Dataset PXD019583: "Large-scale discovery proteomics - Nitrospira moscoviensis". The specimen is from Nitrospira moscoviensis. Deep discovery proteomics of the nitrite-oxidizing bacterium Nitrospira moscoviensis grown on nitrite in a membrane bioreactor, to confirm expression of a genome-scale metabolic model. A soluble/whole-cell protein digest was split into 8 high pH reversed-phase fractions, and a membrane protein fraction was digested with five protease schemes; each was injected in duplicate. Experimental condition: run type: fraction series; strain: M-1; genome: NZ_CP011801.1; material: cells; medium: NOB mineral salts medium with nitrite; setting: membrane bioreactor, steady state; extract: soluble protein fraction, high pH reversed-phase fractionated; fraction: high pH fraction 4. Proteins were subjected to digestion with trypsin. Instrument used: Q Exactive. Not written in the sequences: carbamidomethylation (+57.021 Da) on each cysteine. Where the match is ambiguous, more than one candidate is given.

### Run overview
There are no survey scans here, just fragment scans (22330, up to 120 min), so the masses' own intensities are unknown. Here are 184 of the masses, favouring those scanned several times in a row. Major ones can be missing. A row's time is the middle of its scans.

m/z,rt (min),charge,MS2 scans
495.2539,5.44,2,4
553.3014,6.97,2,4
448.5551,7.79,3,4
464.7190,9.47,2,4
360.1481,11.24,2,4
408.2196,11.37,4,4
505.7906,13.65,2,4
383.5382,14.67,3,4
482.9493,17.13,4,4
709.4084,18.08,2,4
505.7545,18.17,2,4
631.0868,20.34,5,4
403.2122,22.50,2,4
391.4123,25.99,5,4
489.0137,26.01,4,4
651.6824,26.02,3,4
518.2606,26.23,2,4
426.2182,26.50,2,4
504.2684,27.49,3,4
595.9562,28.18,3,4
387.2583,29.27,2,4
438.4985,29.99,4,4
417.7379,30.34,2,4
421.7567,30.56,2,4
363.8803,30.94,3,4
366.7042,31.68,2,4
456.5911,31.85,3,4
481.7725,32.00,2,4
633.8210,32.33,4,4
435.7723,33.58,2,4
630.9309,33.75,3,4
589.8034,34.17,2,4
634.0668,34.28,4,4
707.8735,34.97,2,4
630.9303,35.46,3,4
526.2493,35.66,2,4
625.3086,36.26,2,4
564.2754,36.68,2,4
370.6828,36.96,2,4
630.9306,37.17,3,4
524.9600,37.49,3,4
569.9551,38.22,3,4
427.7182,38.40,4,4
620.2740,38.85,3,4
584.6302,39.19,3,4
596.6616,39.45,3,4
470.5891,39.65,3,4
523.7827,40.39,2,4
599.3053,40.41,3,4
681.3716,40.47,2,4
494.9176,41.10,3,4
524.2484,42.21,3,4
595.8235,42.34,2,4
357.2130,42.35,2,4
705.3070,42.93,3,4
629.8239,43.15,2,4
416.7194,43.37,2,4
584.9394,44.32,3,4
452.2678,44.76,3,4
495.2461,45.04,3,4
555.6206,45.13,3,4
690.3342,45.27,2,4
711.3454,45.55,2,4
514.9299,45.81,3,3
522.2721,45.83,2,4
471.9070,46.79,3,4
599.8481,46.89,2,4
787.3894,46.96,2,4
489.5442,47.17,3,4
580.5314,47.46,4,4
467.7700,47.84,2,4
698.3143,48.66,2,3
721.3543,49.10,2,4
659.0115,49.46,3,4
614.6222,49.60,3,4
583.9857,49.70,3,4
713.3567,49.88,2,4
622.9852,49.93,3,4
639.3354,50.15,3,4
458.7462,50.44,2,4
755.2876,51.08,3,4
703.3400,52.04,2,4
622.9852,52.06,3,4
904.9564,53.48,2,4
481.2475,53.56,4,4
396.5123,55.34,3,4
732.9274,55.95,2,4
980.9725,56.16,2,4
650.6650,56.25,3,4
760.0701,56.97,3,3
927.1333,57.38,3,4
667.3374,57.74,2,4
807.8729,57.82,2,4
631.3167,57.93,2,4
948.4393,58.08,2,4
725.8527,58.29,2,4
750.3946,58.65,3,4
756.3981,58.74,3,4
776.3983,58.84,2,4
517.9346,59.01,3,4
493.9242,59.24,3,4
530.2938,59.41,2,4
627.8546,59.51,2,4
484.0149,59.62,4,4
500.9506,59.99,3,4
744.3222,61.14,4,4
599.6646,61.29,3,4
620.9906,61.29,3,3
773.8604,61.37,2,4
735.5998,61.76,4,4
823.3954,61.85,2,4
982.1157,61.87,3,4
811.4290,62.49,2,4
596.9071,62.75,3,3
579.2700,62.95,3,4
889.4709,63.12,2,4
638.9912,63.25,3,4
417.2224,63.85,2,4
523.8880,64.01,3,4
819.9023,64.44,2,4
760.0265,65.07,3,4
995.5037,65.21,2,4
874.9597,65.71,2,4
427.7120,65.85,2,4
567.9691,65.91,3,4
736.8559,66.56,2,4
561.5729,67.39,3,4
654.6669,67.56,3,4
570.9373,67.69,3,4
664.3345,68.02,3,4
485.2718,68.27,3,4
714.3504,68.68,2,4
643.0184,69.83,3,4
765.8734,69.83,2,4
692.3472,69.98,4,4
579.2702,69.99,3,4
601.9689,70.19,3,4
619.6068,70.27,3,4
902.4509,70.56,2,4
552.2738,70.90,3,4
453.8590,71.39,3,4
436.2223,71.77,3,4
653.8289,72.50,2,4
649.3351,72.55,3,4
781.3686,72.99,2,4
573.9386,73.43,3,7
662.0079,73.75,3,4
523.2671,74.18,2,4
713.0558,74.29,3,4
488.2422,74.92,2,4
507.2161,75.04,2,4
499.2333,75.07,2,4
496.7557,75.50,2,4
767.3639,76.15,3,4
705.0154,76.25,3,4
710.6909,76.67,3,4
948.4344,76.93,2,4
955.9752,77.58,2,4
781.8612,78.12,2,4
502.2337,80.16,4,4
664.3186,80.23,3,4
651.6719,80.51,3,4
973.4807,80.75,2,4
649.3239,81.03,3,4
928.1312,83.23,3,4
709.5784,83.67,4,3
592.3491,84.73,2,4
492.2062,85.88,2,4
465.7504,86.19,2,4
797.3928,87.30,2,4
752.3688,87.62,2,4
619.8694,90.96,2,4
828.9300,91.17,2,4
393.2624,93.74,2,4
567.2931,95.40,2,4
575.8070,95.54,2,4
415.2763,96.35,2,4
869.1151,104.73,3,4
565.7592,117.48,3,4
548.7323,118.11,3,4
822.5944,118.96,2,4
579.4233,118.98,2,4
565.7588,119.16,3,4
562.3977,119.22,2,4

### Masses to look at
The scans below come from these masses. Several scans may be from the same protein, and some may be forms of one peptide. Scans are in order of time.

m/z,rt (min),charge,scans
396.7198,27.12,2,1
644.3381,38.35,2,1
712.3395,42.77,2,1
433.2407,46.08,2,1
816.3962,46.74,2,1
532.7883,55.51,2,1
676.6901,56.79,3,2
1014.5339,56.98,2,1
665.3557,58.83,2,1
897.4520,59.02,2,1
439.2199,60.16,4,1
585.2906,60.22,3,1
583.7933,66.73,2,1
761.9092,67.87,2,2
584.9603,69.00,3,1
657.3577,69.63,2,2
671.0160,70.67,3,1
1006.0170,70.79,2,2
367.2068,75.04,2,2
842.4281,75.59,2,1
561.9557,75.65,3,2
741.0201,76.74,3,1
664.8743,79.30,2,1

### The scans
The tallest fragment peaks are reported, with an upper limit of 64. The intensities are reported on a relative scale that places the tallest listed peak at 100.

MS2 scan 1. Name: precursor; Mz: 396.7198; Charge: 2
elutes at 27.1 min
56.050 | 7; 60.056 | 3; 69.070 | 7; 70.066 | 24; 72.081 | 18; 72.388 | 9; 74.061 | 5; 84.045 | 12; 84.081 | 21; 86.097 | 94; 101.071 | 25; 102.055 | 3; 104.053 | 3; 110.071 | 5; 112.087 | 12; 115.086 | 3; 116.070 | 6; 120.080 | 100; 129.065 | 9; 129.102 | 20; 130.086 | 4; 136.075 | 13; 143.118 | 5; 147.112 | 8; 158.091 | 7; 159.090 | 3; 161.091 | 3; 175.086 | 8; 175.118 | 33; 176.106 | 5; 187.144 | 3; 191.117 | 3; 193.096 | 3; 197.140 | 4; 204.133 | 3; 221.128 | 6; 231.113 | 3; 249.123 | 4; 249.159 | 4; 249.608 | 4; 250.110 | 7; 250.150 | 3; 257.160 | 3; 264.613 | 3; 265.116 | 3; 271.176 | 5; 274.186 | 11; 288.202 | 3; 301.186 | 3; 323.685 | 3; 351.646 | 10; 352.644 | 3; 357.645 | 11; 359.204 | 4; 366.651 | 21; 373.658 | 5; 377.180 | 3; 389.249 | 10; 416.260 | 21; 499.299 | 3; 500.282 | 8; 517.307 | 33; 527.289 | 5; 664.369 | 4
Peak labels: 175.12 is y1, 288.20 is y2, 416.26 is y4, 517.31 is y5, 664.37 is y6, 129.07 is b2, 377.18 is b4, 158.09 is y1-NH3, 271.18 is y2-NH3, 499.30 is y5-H2O, 500.28 is y5-NH3, 250.15 is y5-H2O++, 323.69 is y6-H2O++, 359.20 is y7-H2O++, 101.07 is a2, 221.13 is int(FT-CO), 231.11 is int(FT-H2O), 249.12 is int(FT), 74.06 is imm(T), 86.10 is imm(L/I), 112.09 is imm(R-NH3), 120.08 is imm(F)
Hits:
1. GAFTGALR (99%)
From: Sigma-54 dependent transcriptional regulator (NITMOv2_3630, A0A0K2GHD4)

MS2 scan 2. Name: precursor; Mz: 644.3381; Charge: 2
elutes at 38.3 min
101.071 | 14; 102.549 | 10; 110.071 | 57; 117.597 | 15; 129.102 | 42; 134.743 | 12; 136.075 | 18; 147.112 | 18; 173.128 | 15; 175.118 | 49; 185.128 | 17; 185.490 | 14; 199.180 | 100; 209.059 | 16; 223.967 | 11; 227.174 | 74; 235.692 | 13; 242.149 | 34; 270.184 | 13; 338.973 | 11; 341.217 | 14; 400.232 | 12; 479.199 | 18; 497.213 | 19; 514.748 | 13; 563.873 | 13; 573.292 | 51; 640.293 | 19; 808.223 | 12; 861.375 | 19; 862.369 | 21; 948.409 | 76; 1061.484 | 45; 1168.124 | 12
Peak labels: 175.12 is y1, 573.29 is y5, 861.38 is y7, 948.41 is y8, 1061.48 is y9, 227.17 is b2, 199.18 is a2, 101.07 is imm(Q)
Hits:
1. LLISCQPETAR (99%)
From: NFACT RNA-binding domain-containing protein (NITMOv2_3667, A0A0K2GGU2)

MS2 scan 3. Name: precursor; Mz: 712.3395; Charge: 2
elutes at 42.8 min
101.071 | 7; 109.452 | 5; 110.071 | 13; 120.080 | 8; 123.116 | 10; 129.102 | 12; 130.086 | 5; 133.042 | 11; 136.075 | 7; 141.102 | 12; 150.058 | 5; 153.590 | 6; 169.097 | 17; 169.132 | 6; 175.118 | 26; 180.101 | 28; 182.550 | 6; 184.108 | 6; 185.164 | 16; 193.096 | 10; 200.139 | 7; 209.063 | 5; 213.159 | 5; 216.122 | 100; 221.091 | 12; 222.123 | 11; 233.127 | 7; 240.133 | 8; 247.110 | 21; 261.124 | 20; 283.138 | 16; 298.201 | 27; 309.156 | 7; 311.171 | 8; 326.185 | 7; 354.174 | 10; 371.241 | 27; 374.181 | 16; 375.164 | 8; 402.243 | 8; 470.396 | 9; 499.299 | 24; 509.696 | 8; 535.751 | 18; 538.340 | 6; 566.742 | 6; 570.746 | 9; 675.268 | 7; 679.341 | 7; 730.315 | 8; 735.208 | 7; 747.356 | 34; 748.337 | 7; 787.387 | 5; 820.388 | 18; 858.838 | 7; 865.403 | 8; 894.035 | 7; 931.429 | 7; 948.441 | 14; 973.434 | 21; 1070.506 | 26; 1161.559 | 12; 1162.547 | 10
Peak labels: 175.12 is y1, 747.36 is y6, 374.18 is y6++, 1070.51 is y9, 535.75 is y9++, 169.10 is b2, 240.13 is b3, 354.17 is b4, 222.12 is b3-H2O, 141.10 is a2, 283.14 is int(PAN), 309.16 is int(NPP), 120.08 is imm(F), 133.04 is imm(C(cam))
Hits:
1. APANPPEPPAFCR (90%)
From: NFACT RNA-binding domain-containing protein (NITMOv2_3667, A0A0K2GGU2)

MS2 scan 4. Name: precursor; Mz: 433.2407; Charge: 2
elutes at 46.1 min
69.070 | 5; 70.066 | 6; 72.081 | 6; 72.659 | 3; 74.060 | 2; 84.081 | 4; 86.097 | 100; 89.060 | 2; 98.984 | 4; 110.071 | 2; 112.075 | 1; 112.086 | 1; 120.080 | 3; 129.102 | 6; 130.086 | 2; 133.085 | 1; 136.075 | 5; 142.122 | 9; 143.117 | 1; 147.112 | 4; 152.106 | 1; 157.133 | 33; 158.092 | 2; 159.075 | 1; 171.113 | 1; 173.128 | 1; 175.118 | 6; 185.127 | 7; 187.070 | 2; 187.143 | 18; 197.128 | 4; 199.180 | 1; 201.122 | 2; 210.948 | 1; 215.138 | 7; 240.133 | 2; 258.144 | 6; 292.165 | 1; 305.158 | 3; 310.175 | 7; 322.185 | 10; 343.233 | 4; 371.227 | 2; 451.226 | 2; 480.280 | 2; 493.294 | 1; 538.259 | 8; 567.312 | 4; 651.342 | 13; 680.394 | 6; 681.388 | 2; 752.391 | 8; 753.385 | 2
Peak labels: 175.12 is y1, 322.19 is y2, 451.23 is y3, 538.26 is y4, 651.34 is y5, 752.39 is y6, 215.14 is b2, 158.09 is y1-NH3, 305.16 is y2-NH3, 197.13 is b2-H2O, 187.14 is a2, 173.13 is int(LS-CO), 201.12 is int(LS), 74.06 is imm(T), 86.10 is imm(L/I), 112.09 is imm(R-NH3), 120.08 is imm(F)
Hits:
1. ITLSEFR (99%)
From: Lipoprotein (NITMOv2_0999, A0A0K2G8Z2)

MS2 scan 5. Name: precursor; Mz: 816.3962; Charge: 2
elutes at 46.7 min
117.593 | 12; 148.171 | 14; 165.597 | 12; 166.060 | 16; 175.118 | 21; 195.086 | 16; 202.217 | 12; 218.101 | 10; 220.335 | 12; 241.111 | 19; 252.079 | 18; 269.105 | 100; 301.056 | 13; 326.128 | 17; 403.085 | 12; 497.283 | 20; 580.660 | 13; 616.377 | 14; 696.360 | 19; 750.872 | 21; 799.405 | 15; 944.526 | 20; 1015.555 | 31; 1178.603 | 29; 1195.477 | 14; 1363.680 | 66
Peak labels: 175.12 is y1, 616.38 is y5, 944.53 is y8, 1015.56 is y9, 1178.60 is y10, 1363.68 is y12, 750.87 is y13++, 269.11 is b2, 326.13 is b3, 241.11 is a2, 195.09 is int(HG)
Hits:
1. MHGQYAQAEQLLSR (99%)
From: Uncharacterized protein (NITMOv2_4807, A0A0K2GJP3)

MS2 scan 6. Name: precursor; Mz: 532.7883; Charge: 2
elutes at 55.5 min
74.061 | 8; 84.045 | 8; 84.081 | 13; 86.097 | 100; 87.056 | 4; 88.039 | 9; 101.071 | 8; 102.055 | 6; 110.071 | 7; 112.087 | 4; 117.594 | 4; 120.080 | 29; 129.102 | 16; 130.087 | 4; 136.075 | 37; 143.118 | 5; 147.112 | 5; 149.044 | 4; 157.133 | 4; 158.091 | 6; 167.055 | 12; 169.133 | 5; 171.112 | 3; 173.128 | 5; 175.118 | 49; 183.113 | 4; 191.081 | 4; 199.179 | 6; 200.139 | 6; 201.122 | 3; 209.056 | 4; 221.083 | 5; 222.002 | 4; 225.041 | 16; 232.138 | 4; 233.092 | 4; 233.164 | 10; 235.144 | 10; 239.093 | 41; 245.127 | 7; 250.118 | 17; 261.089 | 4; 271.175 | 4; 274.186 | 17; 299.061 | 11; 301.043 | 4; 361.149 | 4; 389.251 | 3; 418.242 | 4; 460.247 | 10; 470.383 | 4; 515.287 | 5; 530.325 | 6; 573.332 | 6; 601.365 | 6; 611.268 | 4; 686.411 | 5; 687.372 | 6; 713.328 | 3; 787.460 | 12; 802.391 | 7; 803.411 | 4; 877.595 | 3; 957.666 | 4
Peak labels: 175.12 is y1, 460.25 is y4, 573.33 is y5, 686.41 is y6, 787.46 is y7, 158.09 is y1-NH3, 261.09 is b2-NH3, 361.15 is b3-H2O, 87.06 is a1, 250.12 is a2, 74.06 is imm(T), 86.10 is imm(L/I), 88.04 is imm(D), 112.09 is imm(R-NH3), 136.08 is imm(Y)
Hits:
1. NYTILGIDR (99%)
From: Threonine 3-dehydrogenase, NAD(P)-binding (tdh, A0A0K2GJ09)

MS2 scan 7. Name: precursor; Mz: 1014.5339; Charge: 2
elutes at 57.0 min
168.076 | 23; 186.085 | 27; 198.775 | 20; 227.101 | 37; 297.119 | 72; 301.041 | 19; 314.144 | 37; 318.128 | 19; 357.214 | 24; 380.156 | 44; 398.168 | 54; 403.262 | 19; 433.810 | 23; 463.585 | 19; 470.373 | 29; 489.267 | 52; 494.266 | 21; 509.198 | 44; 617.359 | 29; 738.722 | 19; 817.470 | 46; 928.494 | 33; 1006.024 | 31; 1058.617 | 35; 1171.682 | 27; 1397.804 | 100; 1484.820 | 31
Peak labels: 489.27 is y4, 617.36 is y5, 817.47 is y7, 1058.62 is y9, 1171.68 is y10, 1397.80 is y12, 1484.82 is y13, 186.09 is b2, 314.14 is b3, 357.21 is y3-NH3, 928.49 is y8-NH3, 168.08 is b2-H2O, 297.12 is b3-NH3, 398.17 is b4-NH3, 1006.02 is p-NH3++, 227.10 is int(PE), 318.13 is int(TES)
Hits:
1. QGQTESPELIQSIKDQVK (99%)
From: Acetate--CoA ligase (acsA, A0A0K2GF43)

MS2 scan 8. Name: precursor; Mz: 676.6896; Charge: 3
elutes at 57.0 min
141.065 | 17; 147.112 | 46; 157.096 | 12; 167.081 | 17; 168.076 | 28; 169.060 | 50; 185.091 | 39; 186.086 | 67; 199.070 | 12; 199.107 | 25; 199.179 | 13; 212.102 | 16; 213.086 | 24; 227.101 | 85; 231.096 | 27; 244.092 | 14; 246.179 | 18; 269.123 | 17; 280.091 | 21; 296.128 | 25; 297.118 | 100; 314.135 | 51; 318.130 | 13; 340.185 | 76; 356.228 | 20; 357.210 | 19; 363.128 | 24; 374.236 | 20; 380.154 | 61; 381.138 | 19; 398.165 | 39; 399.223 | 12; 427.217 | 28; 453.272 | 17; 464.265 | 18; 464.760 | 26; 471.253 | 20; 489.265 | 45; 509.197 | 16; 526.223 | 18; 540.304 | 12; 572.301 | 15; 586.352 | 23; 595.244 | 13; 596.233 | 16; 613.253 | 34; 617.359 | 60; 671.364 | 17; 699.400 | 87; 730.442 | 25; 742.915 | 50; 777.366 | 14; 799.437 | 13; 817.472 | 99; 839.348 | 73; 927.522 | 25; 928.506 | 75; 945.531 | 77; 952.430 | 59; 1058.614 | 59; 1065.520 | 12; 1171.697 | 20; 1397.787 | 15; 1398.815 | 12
Same neutral mass as scan 7, at another charge and at about the same time. The peaks in common include that scan's b2, y4, y5, y7, y9, y10 and y12.
Peak labels: 147.11 is y1, 246.18 is y2, 374.24 is y3, 489.27 is y4, 617.36 is y5, 730.44 is y6, 817.47 is y7, 945.53 is y8, 1058.61 is y9, 1171.70 is y10, 586.35 is y10++, 1397.79 is y12, 699.40 is y12++, 742.92 is y13++, 186.09 is b2, 356.23 is y3-H2O, 357.21 is y3-NH3, 471.25 is y4-H2O, 927.52 is y8-H2O, 928.51 is y8-NH3, 464.27 is y8-H2O++, 464.76 is y8-NH3++, 168.08 is b2-H2O, 169.06 is b2-NH3, 297.12 is b3-NH3, 398.17 is b4-NH3, 526.22 is b5-H2O, 613.25 is b6-H2O, 839.35 is b8-H2O, 952.43 is b9-H2O, 1065.52 is b10-H2O, 157.10 is int(SP-CO), 167.08 is int(SP-H2O), 185.09 is int(SP), 199.11 is int(PE-CO), 213.09 is int(TE-H2O), 227.10 is int(PE), 231.10 is int(TE), 244.09 is int(DQ), 314.14 is int(ESP), 318.13 is int(TES), 340.19 is int(PEL), 427.22 is int(SPEL)
Hits:
1. QGQTESPELIQSIKDQVK (99%)
From: Acetate--CoA ligase (acsA, A0A0K2GF43)

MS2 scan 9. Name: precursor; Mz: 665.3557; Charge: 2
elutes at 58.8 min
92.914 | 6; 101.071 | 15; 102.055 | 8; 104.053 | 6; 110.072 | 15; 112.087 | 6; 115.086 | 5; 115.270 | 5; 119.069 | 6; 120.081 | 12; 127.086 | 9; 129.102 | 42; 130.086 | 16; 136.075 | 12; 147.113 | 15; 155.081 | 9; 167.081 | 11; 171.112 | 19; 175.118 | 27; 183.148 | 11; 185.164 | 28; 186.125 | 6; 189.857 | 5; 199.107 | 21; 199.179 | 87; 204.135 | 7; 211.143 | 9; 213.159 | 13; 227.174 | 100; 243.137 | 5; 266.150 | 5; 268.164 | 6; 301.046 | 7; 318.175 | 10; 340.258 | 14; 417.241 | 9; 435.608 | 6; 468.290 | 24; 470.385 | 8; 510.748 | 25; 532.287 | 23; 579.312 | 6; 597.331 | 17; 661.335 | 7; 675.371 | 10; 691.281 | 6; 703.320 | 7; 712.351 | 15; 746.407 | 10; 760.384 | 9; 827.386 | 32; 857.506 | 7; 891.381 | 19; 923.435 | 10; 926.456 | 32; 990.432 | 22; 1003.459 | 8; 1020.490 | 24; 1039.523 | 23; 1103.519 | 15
Peak labels: 175.12 is y1, 532.29 is y4, 661.34 is y5, 891.38 is y7, 227.17 is b2, 340.26 is b3, 468.29 is y4-CH4SO, 597.33 is y5-CH4SO, 827.39 is y7-CH4SO, 926.46 is y8-CH4SO, 199.18 is a2, 102.06 is imm(E), 104.05 is imm(M), 112.09 is imm(R-NH3)
Hits:
1. ILIVDDEPLM[+15.9949]R (99%)
From: Sigma-54 dependent transcriptional regulator (NITMOv2_3630, A0A0K2GHD4)

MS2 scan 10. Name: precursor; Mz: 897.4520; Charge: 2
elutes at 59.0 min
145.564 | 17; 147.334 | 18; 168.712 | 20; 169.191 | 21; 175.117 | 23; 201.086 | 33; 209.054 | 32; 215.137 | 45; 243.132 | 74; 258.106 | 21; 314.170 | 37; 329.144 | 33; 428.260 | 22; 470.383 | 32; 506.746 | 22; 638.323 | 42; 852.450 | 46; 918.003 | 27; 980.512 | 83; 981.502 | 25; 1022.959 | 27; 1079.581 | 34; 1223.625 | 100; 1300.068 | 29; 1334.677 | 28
Peak labels: 175.12 is y1, 638.32 is y5, 852.45 is y7, 980.51 is y8, 1079.58 is y9, 1223.63 is y11, 243.13 is b2, 314.17 is b3, 1334.68 is y12-NH3, 215.14 is a2, 201.09 is int(EA), 258.11 is int(EQ), 329.14 is int(AEQ)
Hits:
1. IEAEQGSVQTLTTNFR (99%)
From: DNA 3'-5' helicase (NITMOv2_2264, A0A0K2GCJ6)

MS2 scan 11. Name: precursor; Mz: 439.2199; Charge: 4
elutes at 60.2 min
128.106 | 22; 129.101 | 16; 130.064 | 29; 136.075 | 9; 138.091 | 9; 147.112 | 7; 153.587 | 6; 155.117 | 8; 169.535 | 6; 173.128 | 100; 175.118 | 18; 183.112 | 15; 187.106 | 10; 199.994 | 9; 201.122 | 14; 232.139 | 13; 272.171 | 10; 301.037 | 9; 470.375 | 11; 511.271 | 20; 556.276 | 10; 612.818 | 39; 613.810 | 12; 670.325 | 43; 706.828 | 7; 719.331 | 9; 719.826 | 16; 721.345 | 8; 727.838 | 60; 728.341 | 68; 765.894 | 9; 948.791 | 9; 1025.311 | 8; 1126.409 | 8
Peak labels: 175.12 is y1, 232.14 is y2, 511.27 is y5, 556.28 is y9++, 612.82 is y10++, 670.33 is y11++, 727.84 is y12++, 201.12 is b2, 719.33 is y12-NH3++, 183.11 is b2-H2O, 173.13 is a2, 728.34 is y12++ 13C
Hits:
1. VTVDDLERWEAAHGR (99%)
From: Putative cyclase (NITMOv2_2228, A0A0K2GCQ4)

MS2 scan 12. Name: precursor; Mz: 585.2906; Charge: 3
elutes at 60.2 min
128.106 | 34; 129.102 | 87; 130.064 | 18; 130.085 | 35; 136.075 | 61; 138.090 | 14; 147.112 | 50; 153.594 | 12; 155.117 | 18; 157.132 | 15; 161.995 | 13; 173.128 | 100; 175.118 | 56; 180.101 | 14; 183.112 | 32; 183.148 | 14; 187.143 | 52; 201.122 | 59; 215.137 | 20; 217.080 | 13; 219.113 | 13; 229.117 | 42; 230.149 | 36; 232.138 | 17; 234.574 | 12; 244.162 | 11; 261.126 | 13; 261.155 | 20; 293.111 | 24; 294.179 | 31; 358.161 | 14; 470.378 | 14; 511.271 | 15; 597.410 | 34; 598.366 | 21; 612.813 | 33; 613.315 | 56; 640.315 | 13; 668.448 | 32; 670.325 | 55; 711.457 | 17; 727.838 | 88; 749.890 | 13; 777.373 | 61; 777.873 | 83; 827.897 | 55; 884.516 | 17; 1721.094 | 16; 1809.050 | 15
The same neutral mass as scan 11, in a different charge state and at about the same time. The peaks in common include scan 11's b2, y1, y2, y5, y10++, y11++ and y12++.
Peak labels: 175.12 is y1, 232.14 is y2, 511.27 is y5, 640.32 is y6, 612.81 is y10++, 670.33 is y11++, 727.84 is y12++, 777.37 is y13++, 827.90 is y14++, 201.12 is b2, 183.11 is b2-H2O, 173.13 is a2, 358.16 is int(DLE), 777.87 is y13++ 13C
Hits:
1. VTVDDLERWEAAHGR (99%)
From: Putative cyclase (NITMOv2_2228, A0A0K2GCQ4)

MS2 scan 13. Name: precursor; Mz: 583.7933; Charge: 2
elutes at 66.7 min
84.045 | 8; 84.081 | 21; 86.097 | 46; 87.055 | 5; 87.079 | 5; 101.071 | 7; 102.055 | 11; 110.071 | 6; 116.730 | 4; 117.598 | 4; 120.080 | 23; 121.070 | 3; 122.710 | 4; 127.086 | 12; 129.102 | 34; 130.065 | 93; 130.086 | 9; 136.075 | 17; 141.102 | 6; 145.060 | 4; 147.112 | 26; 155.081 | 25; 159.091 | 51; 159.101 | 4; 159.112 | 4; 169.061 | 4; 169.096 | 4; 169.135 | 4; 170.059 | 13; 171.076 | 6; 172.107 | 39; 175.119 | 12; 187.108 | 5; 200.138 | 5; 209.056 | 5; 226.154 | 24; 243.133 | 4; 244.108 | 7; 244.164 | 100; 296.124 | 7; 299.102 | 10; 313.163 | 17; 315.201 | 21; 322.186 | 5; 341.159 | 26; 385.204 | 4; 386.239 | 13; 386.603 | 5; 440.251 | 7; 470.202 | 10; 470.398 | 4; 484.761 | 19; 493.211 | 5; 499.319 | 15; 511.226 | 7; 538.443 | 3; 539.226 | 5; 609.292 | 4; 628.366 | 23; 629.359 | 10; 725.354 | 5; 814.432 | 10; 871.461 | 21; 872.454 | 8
Peak labels: 147.11 is y1, 244.16 is y2, 315.20 is y3, 386.24 is y4, 499.32 is y5, 628.37 is y6, 814.43 is y7, 871.46 is y8, 484.76 is y9++, 296.12 is b3, 539.23 is b5, 129.10 is y1-H2O, 130.09 is y1-NH3, 226.15 is y2-H2O, 84.05 is a1, 171.08 is a2, 511.23 is a5, 127.09 is int(PG-CO), 141.10 is int(AP-CO), 155.08 is int(PG), 169.10 is int(AP), 243.13 is int(EL), 244.11 is int(GW), 341.16 is int(PGW), 385.20 is int(ELAA), 470.20 is int(PGWE), 84.08 is imm(K-NH3), 86.10 is imm(L/I), 101.07 is imm(Q), 102.06 is imm(E), 159.09 is imm(W)
Hits:
1. [-17.0265]-QSPGWELAAPK (99%)
From: Acetate--CoA ligase (acsA, A0A0K2GF43)

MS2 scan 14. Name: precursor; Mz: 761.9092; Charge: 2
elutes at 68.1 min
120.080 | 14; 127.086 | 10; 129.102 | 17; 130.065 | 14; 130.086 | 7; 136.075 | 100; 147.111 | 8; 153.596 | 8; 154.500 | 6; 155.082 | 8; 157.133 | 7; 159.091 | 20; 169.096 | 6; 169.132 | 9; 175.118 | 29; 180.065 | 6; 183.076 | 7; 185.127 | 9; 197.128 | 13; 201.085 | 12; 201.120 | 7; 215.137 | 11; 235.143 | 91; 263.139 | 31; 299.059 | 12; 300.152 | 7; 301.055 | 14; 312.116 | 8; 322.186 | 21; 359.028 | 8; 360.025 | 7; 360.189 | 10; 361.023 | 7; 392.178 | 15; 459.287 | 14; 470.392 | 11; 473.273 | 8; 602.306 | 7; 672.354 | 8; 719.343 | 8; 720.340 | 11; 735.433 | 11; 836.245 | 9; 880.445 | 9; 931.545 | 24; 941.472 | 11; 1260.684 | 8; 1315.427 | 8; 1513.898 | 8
Peak labels: 147.11 is y1, 459.29 is y4, 735.43 is y6, 931.55 is y8, 1260.68 is y11, 263.14 is b2, 392.18 is b3, 129.10 is y1-H2O, 130.09 is y1-NH3, 235.14 is a2, 157.13 is int(AL-CO), 169.13 is int(PV-CO), 183.08 is int(EA-H2O), 185.13 is int(AL), 197.13 is int(PV), 201.09 is int(EA), 300.15 is int(VEA), 360.19 is int(PVY), 473.27 is int(PVYL), 136.08 is imm(Y)
Hits:
1. YVEAEPVYLQALK (99%)
From: Uncharacterized protein (NITMOv2_4807, A0A0K2GJP3)

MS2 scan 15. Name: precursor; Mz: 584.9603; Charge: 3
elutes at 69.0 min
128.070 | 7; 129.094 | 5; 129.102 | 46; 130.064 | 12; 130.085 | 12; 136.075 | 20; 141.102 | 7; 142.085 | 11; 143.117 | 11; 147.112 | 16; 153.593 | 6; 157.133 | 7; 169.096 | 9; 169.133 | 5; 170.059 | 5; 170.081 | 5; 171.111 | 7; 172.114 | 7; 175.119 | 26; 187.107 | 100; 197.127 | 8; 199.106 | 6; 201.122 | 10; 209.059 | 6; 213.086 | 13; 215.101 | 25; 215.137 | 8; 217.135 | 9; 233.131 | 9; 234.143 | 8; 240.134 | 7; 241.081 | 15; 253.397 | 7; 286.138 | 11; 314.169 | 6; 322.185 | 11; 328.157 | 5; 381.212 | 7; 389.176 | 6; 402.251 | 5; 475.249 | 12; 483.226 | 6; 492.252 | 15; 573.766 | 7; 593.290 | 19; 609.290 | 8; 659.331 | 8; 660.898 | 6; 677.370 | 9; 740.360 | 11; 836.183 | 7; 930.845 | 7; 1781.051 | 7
Peak labels: no assignments
Hits: unassigned

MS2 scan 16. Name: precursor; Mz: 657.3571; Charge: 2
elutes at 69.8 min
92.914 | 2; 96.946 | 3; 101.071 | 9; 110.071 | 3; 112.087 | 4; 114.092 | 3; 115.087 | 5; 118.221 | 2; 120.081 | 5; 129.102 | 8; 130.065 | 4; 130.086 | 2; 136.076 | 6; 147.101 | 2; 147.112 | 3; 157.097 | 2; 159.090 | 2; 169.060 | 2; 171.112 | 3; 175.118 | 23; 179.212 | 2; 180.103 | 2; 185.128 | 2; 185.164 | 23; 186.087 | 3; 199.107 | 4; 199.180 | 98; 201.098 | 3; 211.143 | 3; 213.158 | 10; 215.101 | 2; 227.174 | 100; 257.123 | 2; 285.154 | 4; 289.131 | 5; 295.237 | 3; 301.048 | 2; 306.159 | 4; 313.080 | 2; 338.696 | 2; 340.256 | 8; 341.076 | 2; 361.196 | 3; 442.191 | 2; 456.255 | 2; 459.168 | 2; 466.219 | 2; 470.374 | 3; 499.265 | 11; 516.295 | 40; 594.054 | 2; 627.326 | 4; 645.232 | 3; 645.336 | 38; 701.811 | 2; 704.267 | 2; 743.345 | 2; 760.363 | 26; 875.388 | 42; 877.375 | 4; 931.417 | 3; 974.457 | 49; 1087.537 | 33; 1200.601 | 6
Relative to scan 9, this peptide measures about 16.00 Da lighter. Recurring here: that scan's b2, b3 and y1. Shifted by that mass: that scan's y4 to 516.30, y5 to 645.34, y7 to 875.39.
Peak labels: 175.12 is y1, 306.16 is y2, 516.30 is y4, 645.34 is y5, 760.36 is y6, 875.39 is y7, 974.46 is y8, 1087.54 is y9, 227.17 is b2, 340.26 is b3, 289.13 is y2-NH3, 499.27 is y4-NH3, 627.33 is y5-H2O, 199.18 is a2, 185.16 is int(IV-CO), 211.14 is int(PL), 213.16 is int(IV), 215.10 is int(VD), 459.17 is int(VDDE), 112.09 is imm(R-NH3)
Hits:
1. ILIVDDEPLMR (99%)
From: Sigma-54 dependent transcriptional regulator (NITMOv2_3630, A0A0K2GHD4)

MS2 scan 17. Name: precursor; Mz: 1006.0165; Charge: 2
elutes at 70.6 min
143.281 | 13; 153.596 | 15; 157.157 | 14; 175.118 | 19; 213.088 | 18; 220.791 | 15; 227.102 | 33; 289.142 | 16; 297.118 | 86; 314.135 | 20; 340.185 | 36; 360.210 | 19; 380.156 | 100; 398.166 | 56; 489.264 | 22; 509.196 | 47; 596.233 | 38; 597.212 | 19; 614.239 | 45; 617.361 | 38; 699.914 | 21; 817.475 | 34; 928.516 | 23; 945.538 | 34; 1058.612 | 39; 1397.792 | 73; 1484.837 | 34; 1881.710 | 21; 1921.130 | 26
Against scan 8, this peptide measures about 17.03 Da lighter. Recurring here: that scan's y4, y5, y7, y8, y9 and y12.
Peak labels: 489.26 is y4, 617.36 is y5, 817.48 is y7, 945.54 is y8, 1058.61 is y9, 1397.79 is y12, 1484.84 is y13, 297.12 is b3, 398.17 is b4, 614.24 is b6, 928.52 is y8-NH3, 380.16 is b4-H2O, 509.20 is b5-H2O, 596.23 is b6-H2O, 597.21 is b6-NH3, 227.10 is int(PE), 314.14 is int(ESP), 340.19 is int(PEL)
Hits:
1. [-17.0265]-QGQTESPELIQSIKDQVK (99%)
From: Acetate--CoA ligase (acsA, A0A0K2GF43)

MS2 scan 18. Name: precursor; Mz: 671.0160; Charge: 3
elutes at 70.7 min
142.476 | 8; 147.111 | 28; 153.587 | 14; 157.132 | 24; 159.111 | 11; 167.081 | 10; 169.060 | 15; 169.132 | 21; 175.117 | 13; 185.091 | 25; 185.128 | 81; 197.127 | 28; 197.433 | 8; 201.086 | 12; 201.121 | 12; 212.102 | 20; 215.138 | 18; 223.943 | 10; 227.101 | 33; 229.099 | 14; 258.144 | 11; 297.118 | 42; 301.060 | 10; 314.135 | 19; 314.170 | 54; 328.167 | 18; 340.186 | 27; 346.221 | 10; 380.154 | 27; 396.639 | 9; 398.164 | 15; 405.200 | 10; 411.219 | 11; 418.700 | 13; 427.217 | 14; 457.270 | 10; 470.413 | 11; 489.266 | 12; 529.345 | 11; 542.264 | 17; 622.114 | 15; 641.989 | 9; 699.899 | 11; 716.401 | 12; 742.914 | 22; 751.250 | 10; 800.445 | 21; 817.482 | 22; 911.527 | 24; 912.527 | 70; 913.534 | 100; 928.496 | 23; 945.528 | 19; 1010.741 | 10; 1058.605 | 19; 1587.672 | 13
The same neutral mass as scan 17, in a different charge state and at about the same time. Recurring here: scan 17's b3, b4, y4, y7, y8 and y9.
Peak labels: 147.11 is y1, 489.27 is y4, 817.48 is y7, 945.53 is y8, 1058.61 is y9, 742.91 is y13++, 169.06 is b2, 297.12 is b3, 398.16 is b4, 800.45 is y7-NH3, 928.50 is y8-NH3, 380.15 is b4-H2O, 314.14 is int(ESP), 340.19 is int(PEL), 427.22 is int(SPEL), 457.27 is int(QSIK)
Hits:
1. [-17.0265]-QGQTESPELIQSIKDQVK (99%)
From: Acetate--CoA ligase (acsA, A0A0K2GF43)

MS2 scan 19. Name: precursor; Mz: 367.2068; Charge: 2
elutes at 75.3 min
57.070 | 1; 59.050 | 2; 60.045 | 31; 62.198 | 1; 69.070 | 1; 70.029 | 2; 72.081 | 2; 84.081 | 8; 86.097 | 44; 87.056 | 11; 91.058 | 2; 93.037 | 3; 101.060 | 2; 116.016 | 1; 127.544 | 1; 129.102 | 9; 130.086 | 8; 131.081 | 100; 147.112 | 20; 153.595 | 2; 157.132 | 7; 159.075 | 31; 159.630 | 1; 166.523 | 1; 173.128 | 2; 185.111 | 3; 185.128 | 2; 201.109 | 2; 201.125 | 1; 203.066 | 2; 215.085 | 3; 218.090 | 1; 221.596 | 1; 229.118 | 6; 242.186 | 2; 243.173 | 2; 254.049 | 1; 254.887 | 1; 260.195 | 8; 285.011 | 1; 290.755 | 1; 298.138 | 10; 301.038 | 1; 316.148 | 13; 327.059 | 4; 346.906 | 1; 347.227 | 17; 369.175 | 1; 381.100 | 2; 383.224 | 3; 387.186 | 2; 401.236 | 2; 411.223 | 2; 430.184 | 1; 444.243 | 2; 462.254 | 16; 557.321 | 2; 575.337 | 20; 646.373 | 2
Peak labels: 147.11 is y1, 260.20 is y2, 347.23 is y3, 201.13 is b2, 387.19 is b4, 129.10 is y1-H2O, 130.09 is y1-NH3, 242.19 is y2-H2O, 369.18 is b4-H2O, 173.13 is a2, 60.05 is imm(S), 72.08 is imm(V), 84.08 is imm(K-NH3), 86.10 is imm(L/I)
Hits:
1. TVGESIK (85%)
2. none of these (15%)
From: Acetate--CoA ligase (acsA, A0A0K2GF43)

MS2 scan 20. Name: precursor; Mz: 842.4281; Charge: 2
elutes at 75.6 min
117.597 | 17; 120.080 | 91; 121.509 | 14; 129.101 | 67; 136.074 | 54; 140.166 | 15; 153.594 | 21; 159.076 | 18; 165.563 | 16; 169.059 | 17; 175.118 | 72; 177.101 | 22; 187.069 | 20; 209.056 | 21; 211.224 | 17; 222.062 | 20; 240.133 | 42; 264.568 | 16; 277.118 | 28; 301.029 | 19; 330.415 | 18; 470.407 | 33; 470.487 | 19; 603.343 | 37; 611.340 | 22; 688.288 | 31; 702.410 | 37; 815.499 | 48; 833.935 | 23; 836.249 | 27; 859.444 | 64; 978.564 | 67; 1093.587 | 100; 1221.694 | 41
Peak labels: 175.12 is y1, 603.34 is y5, 702.41 is y6, 815.50 is y7, 978.56 is y8, 1093.59 is y9, 1221.69 is y10, 611.34 is y10++, 187.07 is b2, 169.06 is b2-H2O, 688.29 is b6-H2O, 159.08 is a2, 833.94 is p-NH3++, 277.12 is int(FE), 120.08 is imm(F), 136.07 is imm(Y)
Hits:
1. EGFEKDYIVSVLER (99%)
From: Sigma-54 dependent transcriptional regulator (NITMOv2_3630, A0A0K2GHD4)

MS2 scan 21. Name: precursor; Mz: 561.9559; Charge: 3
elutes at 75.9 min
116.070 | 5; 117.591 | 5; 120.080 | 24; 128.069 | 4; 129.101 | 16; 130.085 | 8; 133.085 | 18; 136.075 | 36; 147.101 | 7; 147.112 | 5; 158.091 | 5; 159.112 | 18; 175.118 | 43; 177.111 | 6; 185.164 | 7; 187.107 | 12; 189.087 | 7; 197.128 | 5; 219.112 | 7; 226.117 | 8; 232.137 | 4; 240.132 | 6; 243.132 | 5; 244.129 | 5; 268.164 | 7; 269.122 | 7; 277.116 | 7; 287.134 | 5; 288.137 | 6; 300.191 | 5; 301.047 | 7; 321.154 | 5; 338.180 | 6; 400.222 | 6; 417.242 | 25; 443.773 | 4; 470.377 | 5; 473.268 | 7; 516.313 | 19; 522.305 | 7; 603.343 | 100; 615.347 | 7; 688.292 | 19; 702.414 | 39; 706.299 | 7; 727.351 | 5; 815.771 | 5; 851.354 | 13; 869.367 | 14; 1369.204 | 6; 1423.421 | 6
Same neutral mass as scan 20, in a different charge state and at about the same time. Recurring here: that scan's y1, y5 and y6.
Peak labels: 175.12 is y1, 417.24 is y3, 516.31 is y4, 603.34 is y5, 702.41 is y6, 706.30 is b6, 869.37 is b7, 158.09 is y1-NH3, 287.13 is y2-NH3, 400.22 is y3-NH3, 688.29 is b6-H2O, 851.35 is b7-H2O, 159.11 is int(VS-CO), 187.11 is int(VS), 243.13 is int(LE), 244.13 is int(KD), 277.12 is int(FE), 300.19 is int(IVS), 120.08 is imm(F), 136.08 is imm(Y)
Hits:
1. EGFEKDYIVSVLER (99%)
From: Sigma-54 dependent transcriptional regulator (NITMOv2_3630, A0A0K2GHD4)

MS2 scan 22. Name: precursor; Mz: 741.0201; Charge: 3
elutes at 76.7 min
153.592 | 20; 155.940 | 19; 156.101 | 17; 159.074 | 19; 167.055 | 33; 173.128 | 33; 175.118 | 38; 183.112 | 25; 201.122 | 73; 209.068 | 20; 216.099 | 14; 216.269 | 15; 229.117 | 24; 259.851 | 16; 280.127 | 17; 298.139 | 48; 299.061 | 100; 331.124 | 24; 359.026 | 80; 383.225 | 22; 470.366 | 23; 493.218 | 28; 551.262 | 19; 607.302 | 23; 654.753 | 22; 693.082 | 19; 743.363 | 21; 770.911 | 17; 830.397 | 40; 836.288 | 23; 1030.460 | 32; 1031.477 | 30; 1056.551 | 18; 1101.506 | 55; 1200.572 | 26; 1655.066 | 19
Peak labels: 175.12 is y1, 493.22 is y4, 743.36 is y6, 830.40 is y7, 1030.46 is y9, 1101.51 is y10, 551.26 is y10++, 1200.57 is y11, 229.12 is b2, 298.14 is b3-H2O, 201.12 is a2, 216.10 is int(SAG), 331.12 is int(SAGD)
Hits:
1. EVSLVSAGDYVAAESHLTCGR (90%)
From: Threonine 3-dehydrogenase, NAD(P)-binding (tdh, A0A0K2GJ09)

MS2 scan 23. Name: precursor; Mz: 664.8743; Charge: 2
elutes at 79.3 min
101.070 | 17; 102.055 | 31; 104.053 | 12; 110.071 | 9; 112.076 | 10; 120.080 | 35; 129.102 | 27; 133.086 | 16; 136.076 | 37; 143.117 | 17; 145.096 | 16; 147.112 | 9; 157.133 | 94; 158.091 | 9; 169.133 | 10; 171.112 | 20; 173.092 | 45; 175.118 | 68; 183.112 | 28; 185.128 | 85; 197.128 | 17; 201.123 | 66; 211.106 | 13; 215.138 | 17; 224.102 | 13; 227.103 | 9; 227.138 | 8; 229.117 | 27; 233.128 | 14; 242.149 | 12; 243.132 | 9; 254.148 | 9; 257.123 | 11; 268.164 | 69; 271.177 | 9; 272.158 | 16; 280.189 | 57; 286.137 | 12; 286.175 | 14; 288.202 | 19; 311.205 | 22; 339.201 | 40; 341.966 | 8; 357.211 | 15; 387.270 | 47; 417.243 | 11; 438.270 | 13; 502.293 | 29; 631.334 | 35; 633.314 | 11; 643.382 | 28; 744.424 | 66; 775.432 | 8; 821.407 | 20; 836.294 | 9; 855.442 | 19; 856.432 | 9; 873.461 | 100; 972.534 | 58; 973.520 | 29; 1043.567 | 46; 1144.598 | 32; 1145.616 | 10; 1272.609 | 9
Peak labels: 175.12 is y1, 288.20 is y2, 387.27 is y3, 502.29 is y4, 631.33 is y5, 744.42 is y6, 873.46 is y7, 972.53 is y8, 1043.57 is y9, 185.13 is b2, 286.18 is b3, 357.21 is b4, 158.09 is y1-NH3, 271.18 is y2-NH3, 855.44 is y7-H2O, 856.43 is y7-NH3, 268.16 is b3-H2O, 339.20 is b4-H2O, 438.27 is b5-H2O, 157.13 is a2, 143.12 is int(AV-CO), 145.10 is int(TA-CO), 171.11 is int(AV), 173.09 is int(TA), 197.13 is int(LT-H2O), 201.12 is int(VE-CO), 211.11 is int(VE-H2O), 215.14 is int(LT), 229.12 is int(VE), 243.13 is int(EI), 254.15 is int(TAV-H2O), 272.16 is int(TAV), 102.06 is imm(E)
Hits:
1. ALTAVEIEDVLR (99%)
From: NFACT RNA-binding domain-containing protein (NITMOv2_3667, A0A0K2GGU2)

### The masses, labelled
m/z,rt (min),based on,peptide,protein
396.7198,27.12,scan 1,GAFTGALR,Sigma-54 dependent transcriptional regulator (A0A0K2GHD4)
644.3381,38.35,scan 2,LLISCQPETAR,NFACT RNA-binding domain-containing protein (A0A0K2GGU2)
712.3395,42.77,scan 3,APANPPEPPAFCR,NFACT RNA-binding domain-containing protein (A0A0K2GGU2)
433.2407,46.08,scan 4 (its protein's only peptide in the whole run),ITLSEFR,Lipoprotein (A0A0K2G8Z2) (rests on one peptide)
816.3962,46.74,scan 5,MHGQYAQAEQLLSR,Uncharacterized protein (A0A0K2GJP3)
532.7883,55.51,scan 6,NYTILGIDR,tdh
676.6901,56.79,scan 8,QGQTESPELIQSIKDQVK,acsA
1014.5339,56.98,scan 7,QGQTESPELIQSIKDQVK,acsA
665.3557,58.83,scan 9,ILIVDDEPLM[+15.9949]R,Sigma-54 dependent transcriptional regulator (A0A0K2GHD4)
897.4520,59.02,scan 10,IEAEQGSVQTLTTNFR,DNA 3'-5' helicase (A0A0K2GCJ6)
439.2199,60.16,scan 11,VTVDDLERWEAAHGR,Putative cyclase (A0A0K2GCQ4)
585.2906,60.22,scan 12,VTVDDLERWEAAHGR,Putative cyclase (A0A0K2GCQ4)
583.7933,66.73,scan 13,[-17.0265]-QSPGWELAAPK,acsA
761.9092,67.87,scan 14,YVEAEPVYLQALK,Uncharacterized protein (A0A0K2GJP3)
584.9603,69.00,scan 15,unknown,-
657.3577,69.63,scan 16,ILIVDDEPLMR,Sigma-54 dependent transcriptional regulator (A0A0K2GHD4)
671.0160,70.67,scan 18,[-17.0265]-QGQTESPELIQSIKDQVK,acsA
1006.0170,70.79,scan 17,[-17.0265]-QGQTESPELIQSIKDQVK,acsA
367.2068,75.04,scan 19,TVGESIK,acsA
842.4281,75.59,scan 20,EGFEKDYIVSVLER,Sigma-54 dependent transcriptional regulator (A0A0K2GHD4)
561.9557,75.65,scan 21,EGFEKDYIVSVLER,Sigma-54 dependent transcriptional regulator (A0A0K2GHD4)
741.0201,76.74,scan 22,EVSLVSAGDYVAAESHLTCGR,tdh
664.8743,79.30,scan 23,ALTAVEIEDVLR,NFACT RNA-binding domain-containing protein (A0A0K2GGU2)

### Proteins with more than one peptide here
- Scans 1, 9, 16, 20 and 21: 3 peptides of Sigma-54 dependent transcriptional regulator (NITMOv2_3630, A0A0K2GHD4). These scans cover residues 6-16, 219-226 and 429-442 of its 482 residues.
- Scans 2, 3 and 23: 3 peptides of NFACT RNA-binding domain-containing protein (NITMOv2_3667, A0A0K2GGU2). These scans cover residues 2-13, 48-58 and 65-77 of its 478 residues.
- Scans 5 and 14: 2 peptides of Uncharacterized protein (NITMOv2_4807, A0A0K2GJP3). These scans cover residues 82-94 and 120-133 of its 226 residues.
- Scans 6 and 22: 2 peptides of Threonine 3-dehydrogenase, NAD(P)-binding (tdh, A0A0K2GJ09). These scans cover residues 75-95 and 109-117 of its 344 residues.
- Scans 7, 8, 13, 17, 18 and 19: 3 peptides of Acetate--CoA ligase (acsA, A0A0K2GF43). These scans cover residues 223-233, 551-557 and 564-581 of its 629 residues.